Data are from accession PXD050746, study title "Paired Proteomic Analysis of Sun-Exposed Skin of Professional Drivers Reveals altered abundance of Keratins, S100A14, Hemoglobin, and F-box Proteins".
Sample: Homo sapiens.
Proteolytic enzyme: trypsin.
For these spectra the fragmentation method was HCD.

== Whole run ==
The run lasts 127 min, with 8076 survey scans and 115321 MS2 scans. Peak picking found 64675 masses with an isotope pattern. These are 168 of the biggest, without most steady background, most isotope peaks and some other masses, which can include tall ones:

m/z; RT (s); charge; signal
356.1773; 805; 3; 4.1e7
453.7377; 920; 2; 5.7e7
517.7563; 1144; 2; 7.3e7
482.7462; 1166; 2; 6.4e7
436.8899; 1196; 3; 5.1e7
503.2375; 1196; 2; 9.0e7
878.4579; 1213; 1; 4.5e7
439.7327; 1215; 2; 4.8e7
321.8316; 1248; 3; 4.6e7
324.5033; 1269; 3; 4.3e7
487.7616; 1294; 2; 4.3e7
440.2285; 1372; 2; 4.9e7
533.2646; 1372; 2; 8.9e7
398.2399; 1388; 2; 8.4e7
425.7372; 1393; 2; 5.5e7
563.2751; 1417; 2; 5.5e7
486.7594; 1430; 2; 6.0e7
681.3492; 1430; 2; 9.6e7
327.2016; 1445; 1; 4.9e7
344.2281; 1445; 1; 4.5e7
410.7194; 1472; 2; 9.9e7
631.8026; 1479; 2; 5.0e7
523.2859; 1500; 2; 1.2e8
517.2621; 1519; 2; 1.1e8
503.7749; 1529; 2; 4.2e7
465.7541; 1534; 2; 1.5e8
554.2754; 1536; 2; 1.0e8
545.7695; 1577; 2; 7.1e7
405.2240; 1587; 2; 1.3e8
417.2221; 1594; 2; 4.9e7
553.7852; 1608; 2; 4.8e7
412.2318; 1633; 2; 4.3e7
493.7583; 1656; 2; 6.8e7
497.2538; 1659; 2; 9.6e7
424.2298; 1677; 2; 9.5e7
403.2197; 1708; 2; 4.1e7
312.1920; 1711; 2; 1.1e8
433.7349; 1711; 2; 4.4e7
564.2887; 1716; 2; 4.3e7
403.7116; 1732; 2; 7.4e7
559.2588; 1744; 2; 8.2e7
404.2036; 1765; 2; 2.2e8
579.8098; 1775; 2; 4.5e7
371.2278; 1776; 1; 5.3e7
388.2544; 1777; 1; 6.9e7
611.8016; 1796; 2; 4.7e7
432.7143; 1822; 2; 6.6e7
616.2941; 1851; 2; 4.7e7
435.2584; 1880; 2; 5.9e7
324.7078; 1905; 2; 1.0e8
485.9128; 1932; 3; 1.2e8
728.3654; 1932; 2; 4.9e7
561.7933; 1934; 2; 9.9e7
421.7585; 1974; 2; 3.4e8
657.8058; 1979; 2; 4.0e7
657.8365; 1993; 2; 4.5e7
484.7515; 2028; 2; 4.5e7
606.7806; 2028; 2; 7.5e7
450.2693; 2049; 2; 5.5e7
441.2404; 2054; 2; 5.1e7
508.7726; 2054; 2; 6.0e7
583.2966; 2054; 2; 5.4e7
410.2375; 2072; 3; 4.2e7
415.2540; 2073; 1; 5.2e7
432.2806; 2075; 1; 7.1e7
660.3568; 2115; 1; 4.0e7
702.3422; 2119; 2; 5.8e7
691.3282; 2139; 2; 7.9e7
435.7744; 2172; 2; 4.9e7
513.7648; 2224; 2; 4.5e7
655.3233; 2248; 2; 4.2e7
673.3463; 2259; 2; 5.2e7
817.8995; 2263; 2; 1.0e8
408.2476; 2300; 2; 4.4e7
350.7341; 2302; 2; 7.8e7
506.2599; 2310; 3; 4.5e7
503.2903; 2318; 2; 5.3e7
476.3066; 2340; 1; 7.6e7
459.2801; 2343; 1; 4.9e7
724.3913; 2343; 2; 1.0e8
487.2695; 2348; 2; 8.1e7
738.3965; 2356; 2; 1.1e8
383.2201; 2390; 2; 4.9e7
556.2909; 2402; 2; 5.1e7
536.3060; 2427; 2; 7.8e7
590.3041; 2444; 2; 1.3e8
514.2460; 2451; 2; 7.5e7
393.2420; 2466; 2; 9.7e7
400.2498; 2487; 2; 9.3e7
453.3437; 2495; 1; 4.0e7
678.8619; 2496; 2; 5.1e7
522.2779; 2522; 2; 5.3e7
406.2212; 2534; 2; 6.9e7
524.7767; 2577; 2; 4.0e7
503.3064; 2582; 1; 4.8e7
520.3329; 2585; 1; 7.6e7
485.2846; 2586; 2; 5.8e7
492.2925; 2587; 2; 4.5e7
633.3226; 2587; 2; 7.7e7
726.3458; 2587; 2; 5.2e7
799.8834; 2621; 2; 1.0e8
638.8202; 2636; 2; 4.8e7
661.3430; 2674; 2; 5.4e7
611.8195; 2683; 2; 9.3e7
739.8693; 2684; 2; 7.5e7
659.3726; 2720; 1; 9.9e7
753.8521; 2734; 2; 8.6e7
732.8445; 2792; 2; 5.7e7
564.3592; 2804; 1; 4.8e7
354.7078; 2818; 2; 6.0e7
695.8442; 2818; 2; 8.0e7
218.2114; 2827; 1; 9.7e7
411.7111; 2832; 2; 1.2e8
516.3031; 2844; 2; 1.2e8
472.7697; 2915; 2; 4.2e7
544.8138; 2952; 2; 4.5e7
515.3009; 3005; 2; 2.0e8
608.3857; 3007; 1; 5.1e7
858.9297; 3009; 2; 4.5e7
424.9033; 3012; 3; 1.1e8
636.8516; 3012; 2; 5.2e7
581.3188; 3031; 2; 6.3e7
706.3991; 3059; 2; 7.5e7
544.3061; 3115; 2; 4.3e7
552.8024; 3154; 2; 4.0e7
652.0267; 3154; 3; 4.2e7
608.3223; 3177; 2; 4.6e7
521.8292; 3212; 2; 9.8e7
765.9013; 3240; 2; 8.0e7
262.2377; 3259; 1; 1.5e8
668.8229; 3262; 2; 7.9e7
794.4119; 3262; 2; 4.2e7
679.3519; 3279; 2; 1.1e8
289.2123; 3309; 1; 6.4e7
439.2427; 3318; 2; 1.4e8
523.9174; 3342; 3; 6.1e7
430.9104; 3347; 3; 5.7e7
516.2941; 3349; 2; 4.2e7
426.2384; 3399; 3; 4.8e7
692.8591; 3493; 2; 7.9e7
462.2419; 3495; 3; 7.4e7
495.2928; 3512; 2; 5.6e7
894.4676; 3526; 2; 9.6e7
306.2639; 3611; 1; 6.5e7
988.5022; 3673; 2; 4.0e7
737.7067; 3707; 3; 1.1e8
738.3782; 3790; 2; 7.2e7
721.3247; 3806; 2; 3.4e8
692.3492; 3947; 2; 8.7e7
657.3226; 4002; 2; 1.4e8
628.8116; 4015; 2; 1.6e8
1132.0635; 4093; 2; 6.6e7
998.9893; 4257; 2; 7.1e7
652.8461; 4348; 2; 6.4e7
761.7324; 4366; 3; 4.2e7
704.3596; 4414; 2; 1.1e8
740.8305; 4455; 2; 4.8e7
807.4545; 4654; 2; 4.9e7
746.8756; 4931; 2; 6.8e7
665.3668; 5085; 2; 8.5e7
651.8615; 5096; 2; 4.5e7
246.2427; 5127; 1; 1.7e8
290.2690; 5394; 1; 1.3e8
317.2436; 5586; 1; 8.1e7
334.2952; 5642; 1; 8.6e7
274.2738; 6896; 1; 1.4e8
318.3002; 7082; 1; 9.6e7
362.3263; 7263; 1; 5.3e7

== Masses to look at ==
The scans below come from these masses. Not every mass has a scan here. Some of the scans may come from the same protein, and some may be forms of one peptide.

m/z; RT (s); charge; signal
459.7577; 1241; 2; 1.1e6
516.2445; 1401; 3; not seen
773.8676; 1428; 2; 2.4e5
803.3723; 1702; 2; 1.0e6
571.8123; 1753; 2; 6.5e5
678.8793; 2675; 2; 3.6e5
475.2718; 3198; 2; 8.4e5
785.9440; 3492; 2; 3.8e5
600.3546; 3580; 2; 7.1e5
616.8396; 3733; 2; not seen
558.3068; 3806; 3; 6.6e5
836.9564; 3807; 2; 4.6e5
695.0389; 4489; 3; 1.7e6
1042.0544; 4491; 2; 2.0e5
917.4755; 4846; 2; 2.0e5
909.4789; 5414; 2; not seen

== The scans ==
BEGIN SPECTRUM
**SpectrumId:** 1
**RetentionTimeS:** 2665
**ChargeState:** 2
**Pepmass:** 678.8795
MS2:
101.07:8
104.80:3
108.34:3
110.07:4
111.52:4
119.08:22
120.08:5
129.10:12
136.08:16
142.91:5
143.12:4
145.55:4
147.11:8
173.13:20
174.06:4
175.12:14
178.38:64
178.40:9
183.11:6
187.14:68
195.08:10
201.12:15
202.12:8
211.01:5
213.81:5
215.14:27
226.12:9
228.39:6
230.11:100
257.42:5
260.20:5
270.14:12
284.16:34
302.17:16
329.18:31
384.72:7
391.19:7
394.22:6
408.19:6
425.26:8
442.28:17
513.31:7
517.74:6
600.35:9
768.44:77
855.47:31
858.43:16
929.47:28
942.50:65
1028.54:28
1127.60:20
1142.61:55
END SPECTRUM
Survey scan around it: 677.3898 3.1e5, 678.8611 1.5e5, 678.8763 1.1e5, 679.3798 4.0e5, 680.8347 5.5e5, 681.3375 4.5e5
Best candidate: TISISSPASAPIGR
Probability: 99%
Source protein: Protein-glutamine gamma-glutamyltransferase E (TGM3, Q08188)
Matched peaks:
230.11,int. ASA
768.44,y8
187.14,a2
942.50,y10
1142.61,y12
284.16,b3-H2O
855.47,y9
215.14,b2
173.13,int. IS-CO
442.28,y4
302.17,b3
201.12,int. IS
175.12,y1
600.35,y6
513.31,y5
384.72,y8(2+)
183.11,int. IS-H2O

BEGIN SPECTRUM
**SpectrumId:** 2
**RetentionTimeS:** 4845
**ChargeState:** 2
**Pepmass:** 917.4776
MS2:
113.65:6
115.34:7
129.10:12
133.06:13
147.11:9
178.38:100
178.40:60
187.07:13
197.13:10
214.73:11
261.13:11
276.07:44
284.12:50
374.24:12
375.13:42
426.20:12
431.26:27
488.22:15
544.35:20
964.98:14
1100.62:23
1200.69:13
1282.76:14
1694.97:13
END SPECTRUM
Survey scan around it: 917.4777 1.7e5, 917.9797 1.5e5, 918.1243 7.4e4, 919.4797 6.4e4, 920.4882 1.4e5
Best candidate: DC[Carbamidomethyl]VLM[Oxidation]VEGSGLLLGNLK
Probability: 99%
Source protein: Protein-glutamine gamma-glutamyltransferase E (TGM3, Q08188)
Matched peaks:
276.07,b2
375.13,b3
431.26,y4
1100.62,y11
544.35,y5
488.22,b4
129.10,y1-H2O
374.24,y3
147.11,y1

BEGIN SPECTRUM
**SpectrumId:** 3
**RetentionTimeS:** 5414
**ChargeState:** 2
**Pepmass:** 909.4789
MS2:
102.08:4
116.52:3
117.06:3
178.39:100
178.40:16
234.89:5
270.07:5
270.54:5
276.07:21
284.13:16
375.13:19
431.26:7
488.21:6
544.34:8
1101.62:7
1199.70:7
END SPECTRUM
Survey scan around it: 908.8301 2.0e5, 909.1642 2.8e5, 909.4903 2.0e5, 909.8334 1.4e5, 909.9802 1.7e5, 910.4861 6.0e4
Relative to scan 2, this peptide measures about 16.00 Da lighter. The peaks in common include scan 2's b2, b3, y4 and y5.
Best candidate: DC[Carbamidomethyl]VLMVEGSGLLLGNLK
Probability: 90%
Source protein: Protein-glutamine gamma-glutamyltransferase E (TGM3, Q08188)
Matched peaks:
276.07,b2
375.13,b3
544.34,y5
1199.70,y12
431.26,y4
488.21,b4

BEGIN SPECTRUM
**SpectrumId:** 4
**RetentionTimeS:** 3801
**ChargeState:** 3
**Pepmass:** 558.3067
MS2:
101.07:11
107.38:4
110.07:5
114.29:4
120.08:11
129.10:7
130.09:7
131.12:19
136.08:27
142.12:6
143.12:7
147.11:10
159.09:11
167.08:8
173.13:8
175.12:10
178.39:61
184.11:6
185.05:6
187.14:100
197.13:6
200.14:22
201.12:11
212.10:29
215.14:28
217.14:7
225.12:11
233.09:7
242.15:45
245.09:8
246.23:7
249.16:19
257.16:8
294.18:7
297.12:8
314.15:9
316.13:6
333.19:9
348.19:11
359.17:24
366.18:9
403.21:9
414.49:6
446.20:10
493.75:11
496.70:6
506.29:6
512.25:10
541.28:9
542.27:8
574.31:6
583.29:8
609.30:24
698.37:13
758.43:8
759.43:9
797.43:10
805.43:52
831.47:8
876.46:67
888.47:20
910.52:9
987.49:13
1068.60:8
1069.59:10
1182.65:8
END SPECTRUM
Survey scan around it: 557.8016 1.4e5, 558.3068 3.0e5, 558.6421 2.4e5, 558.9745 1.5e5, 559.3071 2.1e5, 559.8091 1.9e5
Best candidate: TIIYNGTLVHEVWK
Probability: 99%
Source protein: Protein-glutamine gamma-glutamyltransferase E (TGM3, Q08188)
Matched peaks:
187.14,a2
215.14,b2
136.08,Y immonium
698.37,y5
159.09,W immonium
147.11,y1
797.43,y6
910.52,y7
366.18,int. VHE
333.19,y2
1182.65,y10
583.29,y10-NH3(2+)
1068.60,y9
130.09,y1-NH3
129.10,y1-H2O
506.29,y8(2+)
197.13,b2-H2O
110.07,H immonium

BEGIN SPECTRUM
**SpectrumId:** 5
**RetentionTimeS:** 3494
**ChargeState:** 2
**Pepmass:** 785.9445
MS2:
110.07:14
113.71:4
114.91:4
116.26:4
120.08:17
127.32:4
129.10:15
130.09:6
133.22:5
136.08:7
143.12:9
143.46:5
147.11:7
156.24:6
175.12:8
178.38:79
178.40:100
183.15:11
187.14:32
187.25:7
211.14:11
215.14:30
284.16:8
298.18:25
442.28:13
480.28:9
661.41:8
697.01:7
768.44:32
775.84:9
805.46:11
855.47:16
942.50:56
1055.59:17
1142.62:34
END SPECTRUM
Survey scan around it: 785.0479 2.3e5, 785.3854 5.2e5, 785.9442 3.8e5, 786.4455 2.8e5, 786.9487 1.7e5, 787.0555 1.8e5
Against scan 1, the neutral mass is about 214.13 Da heavier. Recurring here: that scan's b2, y1, y4, y8, y9, y10 and y12.
Best candidate: TLTISISSPASAPIGR
Probability: 99%
Source protein: Protein-glutamine gamma-glutamyltransferase E (TGM3, Q08188)
Matched peaks:
942.50,y10
1142.62,y12
768.44,y8
187.14,a2
215.14,b2
298.18,b3-H2O
1055.59,y11
855.47,y9
442.28,y4
211.14,int. PI
183.15,int. PI-CO
175.12,y1

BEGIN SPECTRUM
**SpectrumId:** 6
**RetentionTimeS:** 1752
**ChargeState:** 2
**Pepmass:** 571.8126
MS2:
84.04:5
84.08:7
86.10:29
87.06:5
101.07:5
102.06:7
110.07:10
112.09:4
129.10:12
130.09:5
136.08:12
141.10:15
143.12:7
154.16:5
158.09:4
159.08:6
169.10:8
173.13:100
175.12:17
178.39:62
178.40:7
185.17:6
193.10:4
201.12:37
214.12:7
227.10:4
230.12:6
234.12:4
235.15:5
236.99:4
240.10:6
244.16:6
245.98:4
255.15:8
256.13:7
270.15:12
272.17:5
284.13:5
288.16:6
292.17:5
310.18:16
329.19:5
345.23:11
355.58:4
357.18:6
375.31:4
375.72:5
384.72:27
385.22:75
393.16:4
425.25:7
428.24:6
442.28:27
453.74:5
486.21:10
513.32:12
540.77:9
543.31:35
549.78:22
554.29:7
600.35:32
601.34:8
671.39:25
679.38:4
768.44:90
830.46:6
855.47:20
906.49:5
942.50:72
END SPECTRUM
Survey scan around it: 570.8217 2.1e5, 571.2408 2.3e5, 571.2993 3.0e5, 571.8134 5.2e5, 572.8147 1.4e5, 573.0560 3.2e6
Against scan 1, this peptide measures about 214.13 Da lighter. Recurring here: scan 1's y1, y4, y5, y6, y8, y8(2+), y9 and y10.
Best candidate: SISSPASAPIGR
Probability: 99%
Source protein: Protein-glutamine gamma-glutamyltransferase E (TGM3, Q08188)
Matched peaks:
173.13,a2
768.44,y8
942.50,y10
201.12,b2
600.35,y6
86.10,L/I immonium
442.28,y4
384.72,y8(2+)
671.39,y7
855.47,y9
175.12,y1
141.10,int. PA-CO
513.32,y5
270.15,b3-H2O
345.23,y3
169.10,int. PA
256.13,int. SPA
425.25,y4-NH3
288.16,b3
159.08,int. AS
357.18,b4-H2O
428.24,y9(2+)
230.12,int. ASA
375.72,y8-H2O(2+)
292.17,y6-NH3(2+)
158.09,y1-NH3
112.09,R-NH3 immonium

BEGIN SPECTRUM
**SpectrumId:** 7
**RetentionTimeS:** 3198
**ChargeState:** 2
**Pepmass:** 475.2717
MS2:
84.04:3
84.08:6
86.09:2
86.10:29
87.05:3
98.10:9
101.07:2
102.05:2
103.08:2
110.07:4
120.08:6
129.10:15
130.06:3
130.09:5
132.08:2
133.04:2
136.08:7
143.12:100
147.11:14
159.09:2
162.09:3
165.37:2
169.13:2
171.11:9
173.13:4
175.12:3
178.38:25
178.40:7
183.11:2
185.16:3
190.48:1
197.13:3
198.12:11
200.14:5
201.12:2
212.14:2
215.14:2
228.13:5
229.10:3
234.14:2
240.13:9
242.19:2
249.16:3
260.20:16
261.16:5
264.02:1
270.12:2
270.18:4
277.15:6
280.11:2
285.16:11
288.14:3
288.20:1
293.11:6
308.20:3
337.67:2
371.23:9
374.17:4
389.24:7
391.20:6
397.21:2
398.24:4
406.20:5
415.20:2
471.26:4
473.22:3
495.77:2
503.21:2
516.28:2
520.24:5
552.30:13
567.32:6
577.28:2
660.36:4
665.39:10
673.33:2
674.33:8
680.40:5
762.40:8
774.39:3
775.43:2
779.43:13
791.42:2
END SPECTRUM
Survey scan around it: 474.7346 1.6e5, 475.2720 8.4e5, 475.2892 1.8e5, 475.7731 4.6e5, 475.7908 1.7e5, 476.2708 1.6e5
Best candidate: [Carbamidomethyl]-LNLYELK
Probability: 90%
Source protein: Proteasome subunit beta type-3 (PSMB3, P49720)
Matched peaks:
143.12,a1
86.10,L/I immonium
260.20,y2
129.10,y1-H2O
147.11,y1
552.30,y4
779.43,y6
285.16,b2
665.39,y5
171.11,b1
371.23,y3-H2O
762.40,y6-NH3
136.08,Y immonium
389.24,y3
391.20,int. NLY
84.08,K-NH3 immonium
293.11,int. YE
277.15,int. LY
406.20,int. LYE
228.13,int. NL
130.09,y1-NH3
200.14,int. NL-CO
520.24,int. NLYE
398.24,b3
249.16,int. LY-CO
87.05,N immonium
84.04,E-H2O immonium
242.19,y2-H2O
102.05,E immonium

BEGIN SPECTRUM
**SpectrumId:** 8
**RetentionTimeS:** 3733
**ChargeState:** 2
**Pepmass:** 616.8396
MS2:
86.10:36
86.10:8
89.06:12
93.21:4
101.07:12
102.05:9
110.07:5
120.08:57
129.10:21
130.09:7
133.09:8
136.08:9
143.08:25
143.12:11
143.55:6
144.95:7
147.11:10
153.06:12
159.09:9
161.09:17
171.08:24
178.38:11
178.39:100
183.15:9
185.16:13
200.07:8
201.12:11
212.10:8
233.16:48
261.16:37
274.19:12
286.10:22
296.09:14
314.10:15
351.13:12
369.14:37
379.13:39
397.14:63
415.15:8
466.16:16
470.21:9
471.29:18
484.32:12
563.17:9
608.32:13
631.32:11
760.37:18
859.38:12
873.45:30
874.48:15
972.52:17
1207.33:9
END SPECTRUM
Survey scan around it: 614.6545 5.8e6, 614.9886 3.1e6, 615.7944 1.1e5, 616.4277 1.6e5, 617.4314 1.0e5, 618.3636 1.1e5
Best candidate: FLVLEC[Carbamidomethyl]PNLK
Probability: 99%
Source protein: Oligosaccharyltransferase complex subunit OSTC (OSTC, Q9NRP0)
Matched peaks:
120.08,F immonium
233.16,a2
261.16,b2
86.10,L/I immonium
873.45,y7
129.10,y1-H2O
471.29,y4
760.37,y6
972.52,y8
608.32,precursor-NH3(2+)
631.32,y5
147.11,y1
102.05,E immonium
130.09,y1-NH3

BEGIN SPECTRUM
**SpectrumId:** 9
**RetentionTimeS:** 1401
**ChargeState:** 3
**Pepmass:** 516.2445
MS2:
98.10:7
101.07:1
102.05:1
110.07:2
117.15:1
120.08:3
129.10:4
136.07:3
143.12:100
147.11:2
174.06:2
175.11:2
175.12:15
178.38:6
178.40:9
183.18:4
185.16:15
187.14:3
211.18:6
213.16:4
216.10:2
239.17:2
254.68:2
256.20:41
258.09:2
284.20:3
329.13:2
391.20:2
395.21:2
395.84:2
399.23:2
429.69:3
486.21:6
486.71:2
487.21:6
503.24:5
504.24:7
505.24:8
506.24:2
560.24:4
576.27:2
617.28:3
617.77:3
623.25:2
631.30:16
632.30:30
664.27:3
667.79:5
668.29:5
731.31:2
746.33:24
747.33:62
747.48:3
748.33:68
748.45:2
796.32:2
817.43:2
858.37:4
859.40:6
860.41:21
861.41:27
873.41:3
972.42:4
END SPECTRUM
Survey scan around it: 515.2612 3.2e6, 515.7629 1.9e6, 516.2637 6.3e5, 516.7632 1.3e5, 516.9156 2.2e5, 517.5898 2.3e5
Best candidate: VITNFNSAH[Carbamidomethyl]DTDR
Probability: 30%
Alternative assignments: VITNFNSAHD[Carbamidomethyl]TDR (5%)
Localization is not certain.
Source protein: Protein-glutamine gamma-glutamyltransferase E (TGM3, Q08188), if the peptide is right
Matched peaks (first sequence):
185.16,a2
175.12,y1
668.29,y11(2+)+i
667.79,y11(2+)
213.16,b2
560.24,y9(2+)
858.37,y7
972.42,y8
617.28,y10(2+)
120.08,F immonium
429.69,y7(2+)
110.07,H immonium
391.20,y3
486.71,y8(2+)

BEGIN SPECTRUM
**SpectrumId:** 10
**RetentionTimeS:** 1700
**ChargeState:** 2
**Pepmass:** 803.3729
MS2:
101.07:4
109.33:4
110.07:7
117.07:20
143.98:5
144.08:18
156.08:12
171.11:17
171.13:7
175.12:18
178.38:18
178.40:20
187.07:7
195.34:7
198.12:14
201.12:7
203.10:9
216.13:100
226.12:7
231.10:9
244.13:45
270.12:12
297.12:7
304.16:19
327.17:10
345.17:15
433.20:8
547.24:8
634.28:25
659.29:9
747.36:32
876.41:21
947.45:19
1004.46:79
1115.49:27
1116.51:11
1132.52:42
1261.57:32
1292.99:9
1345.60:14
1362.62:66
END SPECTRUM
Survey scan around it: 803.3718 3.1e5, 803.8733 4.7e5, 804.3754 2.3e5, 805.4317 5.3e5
Best candidate: [Carbamidomethyl]-SVTEQGAELSNEER
Probability: 65%
Source protein: 14-3-3 protein zeta/delta (YWHAZ, P63104), if the peptide is right
Matched peaks:
216.13,a2
1004.46,y9
1362.62,y12
244.13,b2
1132.52,y10
1261.57,y11
747.36,y6
1115.49,y10-NH3
634.28,y5
876.41,y7
117.07,a1
304.16,y2
947.45,y8
175.12,y1
345.17,b3
1345.60,y12-NH3
327.17,b3-H2O
203.10,int. TE-CO
231.10,int. TE
659.29,b6
433.20,y3
547.24,y4
201.12,int. VT
226.12,b2-H2O
101.07,Q immonium

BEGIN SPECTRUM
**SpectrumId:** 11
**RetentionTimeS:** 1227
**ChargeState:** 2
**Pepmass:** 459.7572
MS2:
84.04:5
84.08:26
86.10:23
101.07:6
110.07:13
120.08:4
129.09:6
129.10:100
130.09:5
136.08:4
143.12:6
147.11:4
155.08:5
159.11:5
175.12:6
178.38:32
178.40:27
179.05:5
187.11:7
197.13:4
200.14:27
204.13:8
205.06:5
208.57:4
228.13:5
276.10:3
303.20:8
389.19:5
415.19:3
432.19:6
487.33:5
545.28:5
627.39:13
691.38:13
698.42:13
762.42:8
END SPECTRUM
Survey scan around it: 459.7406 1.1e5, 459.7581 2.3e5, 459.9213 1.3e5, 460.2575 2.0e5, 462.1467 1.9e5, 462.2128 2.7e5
Best candidate: [Carbamidomethyl]-VAGM[Oxidation]LAVGK
Probability: 85%
Source protein: Protein-glutamine gamma-glutamyltransferase E (TGM3, Q08188)
Matched peaks:
129.10,a1
200.14,a2
84.08,K-NH3 immonium
86.10,L/I immonium
691.38,y7
698.42,y8-CH4SO
627.39,y7-CH4SO
204.13,y2
762.42,y8
303.20,y3
187.11,y2-NH3
432.19,b4
205.06,int. GM[Oxidation]
130.09,y1-NH3
389.19,int. AGM[Oxidation]L
487.33,y5
228.13,b2
545.28,b5
147.11,y1
276.10,int. AGM[Oxidation]

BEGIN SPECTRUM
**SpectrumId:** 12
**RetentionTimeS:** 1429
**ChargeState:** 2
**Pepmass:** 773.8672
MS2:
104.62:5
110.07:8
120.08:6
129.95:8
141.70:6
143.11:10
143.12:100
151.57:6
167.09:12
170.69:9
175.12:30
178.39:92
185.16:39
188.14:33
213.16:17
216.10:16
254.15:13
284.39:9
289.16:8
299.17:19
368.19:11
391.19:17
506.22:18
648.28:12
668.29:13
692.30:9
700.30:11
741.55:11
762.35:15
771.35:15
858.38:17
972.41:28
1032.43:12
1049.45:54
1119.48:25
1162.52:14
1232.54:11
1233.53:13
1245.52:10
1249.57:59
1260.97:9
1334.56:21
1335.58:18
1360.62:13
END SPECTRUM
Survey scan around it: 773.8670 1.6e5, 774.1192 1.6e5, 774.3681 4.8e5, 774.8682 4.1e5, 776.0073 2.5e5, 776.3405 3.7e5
Best candidate: VITNFNSAH[Carbamidomethyl]DTDR
Probability: 75%
Source protein: Protein-glutamine gamma-glutamyltransferase E (TGM3, Q08188), if the peptide is right
Matched peaks:
185.16,a2
175.12,y1
972.41,y8
1119.48,y9
1334.56,y11
506.22,y4
391.19,y3
858.38,y7
213.16,b2
771.35,y6
1233.53,y10
700.30,y5
110.07,H immonium
120.08,F immonium

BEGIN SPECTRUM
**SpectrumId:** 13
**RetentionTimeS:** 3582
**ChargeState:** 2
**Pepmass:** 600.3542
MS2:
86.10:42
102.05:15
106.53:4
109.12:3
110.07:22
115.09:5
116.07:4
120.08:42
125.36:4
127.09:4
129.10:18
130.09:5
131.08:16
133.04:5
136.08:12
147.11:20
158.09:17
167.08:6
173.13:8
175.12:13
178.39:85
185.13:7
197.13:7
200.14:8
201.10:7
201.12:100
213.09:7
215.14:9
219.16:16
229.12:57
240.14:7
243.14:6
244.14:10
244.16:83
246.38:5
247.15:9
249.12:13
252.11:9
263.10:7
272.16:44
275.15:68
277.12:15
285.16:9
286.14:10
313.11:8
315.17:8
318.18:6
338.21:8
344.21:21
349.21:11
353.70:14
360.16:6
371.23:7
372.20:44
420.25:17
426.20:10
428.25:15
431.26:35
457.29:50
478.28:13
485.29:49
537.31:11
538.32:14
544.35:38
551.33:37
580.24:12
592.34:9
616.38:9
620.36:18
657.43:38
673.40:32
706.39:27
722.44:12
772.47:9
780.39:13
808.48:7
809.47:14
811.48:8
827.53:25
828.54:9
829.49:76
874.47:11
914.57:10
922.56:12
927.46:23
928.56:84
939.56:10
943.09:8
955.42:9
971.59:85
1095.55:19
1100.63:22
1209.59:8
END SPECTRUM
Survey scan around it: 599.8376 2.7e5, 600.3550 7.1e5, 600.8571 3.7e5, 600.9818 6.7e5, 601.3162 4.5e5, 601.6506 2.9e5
Against scan 2, this peptide measures about 634.25 Da lighter. The peaks in common include scan 2's y1, y4, y5 and y11.
Best candidate: VEGSGLLLGNLK
Probability: 99%
Source protein: Protein-glutamine gamma-glutamyltransferase E (TGM3, Q08188)
Matched peaks:
201.12,a2
971.59,y10
229.12,b2
86.10,L/I immonium
544.35,y5
657.43,y6
431.26,y4
827.53,y8
1100.63,y11
147.11,y1
129.10,y1-H2O
102.05,E immonium
914.57,y9
286.14,b3
285.16,int. LGN
315.17,int. GSGL
371.23,int. SGLL
130.09,y1-NH3

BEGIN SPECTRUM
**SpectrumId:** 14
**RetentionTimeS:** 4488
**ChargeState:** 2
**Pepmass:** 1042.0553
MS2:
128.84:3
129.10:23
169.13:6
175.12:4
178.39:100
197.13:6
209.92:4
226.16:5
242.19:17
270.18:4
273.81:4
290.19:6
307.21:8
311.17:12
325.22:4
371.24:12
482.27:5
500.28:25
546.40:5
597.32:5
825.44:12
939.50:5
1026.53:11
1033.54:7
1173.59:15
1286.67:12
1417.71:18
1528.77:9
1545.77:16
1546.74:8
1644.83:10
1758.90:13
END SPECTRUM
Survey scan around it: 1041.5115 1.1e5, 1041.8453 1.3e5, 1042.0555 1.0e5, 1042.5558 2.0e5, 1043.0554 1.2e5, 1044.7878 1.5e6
Best candidate: KPVNVQMLFSNPLDEPVR
Probability: 99%
Source protein: Protein-glutamine gamma-glutamyltransferase E (TGM3, Q08188)
Matched peaks:
500.28,y4
1417.71,y12
1545.77,y13
1173.59,y10
1758.90,y15
1286.67,y11
371.24,y3
311.17,int. PVN
825.44,y7
1026.53,y9
1644.83,y14
1528.77,y13-NH3
307.21,b3-H2O
1033.54,precursor-NH3(2+)
169.13,int. PV-CO
197.13,int. PV
939.50,y8
482.27,y4-H2O
226.16,b2
325.22,b3
175.12,y1

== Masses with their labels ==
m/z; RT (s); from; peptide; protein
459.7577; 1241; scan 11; [Carbamidomethyl]-VAGM[Oxidation]LAVGK; TGM3
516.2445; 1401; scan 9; VITNFNSAH[Carbamidomethyl]DTDR (only a guess); TGM3, if the peptide is right
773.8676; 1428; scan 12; VITNFNSAH[Carbamidomethyl]DTDR (uncertain); TGM3, if the peptide is right
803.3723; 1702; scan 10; [Carbamidomethyl]-SVTEQGAELSNEER (uncertain); YWHAZ, if the peptide is right
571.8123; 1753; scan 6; SISSPASAPIGR; TGM3
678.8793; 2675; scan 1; TISISSPASAPIGR; TGM3
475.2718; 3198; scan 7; [Carbamidomethyl]-LNLYELK; PSMB3
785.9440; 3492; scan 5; TLTISISSPASAPIGR; TGM3
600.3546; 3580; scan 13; VEGSGLLLGNLK; TGM3
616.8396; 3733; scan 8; FLVLEC[Carbamidomethyl]PNLK; OSTC
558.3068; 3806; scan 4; TIIYNGTLVHEVWK; TGM3
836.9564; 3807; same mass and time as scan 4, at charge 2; TIIYNGTLVHEVWK; TGM3
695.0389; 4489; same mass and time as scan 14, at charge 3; KPVNVQMLFSNPLDEPVR; TGM3
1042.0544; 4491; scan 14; KPVNVQMLFSNPLDEPVR; TGM3
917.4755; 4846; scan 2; DC[Carbamidomethyl]VLM[Oxidation]VEGSGLLLGNLK; TGM3
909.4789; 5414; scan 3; DC[Carbamidomethyl]VLMVEGSGLLLGNLK; TGM3

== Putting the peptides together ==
- Scans 1, 2, 3, 4, 5, 6, 11, 13 and 14: 8 peptides of Protein-glutamine gamma-glutamyltransferase E (TGM3, Q08188). These scans cover residues 95-110, 489-497, 523-536 and 609-643 of its 693 residues. Scans 9 and 12 may belong here too.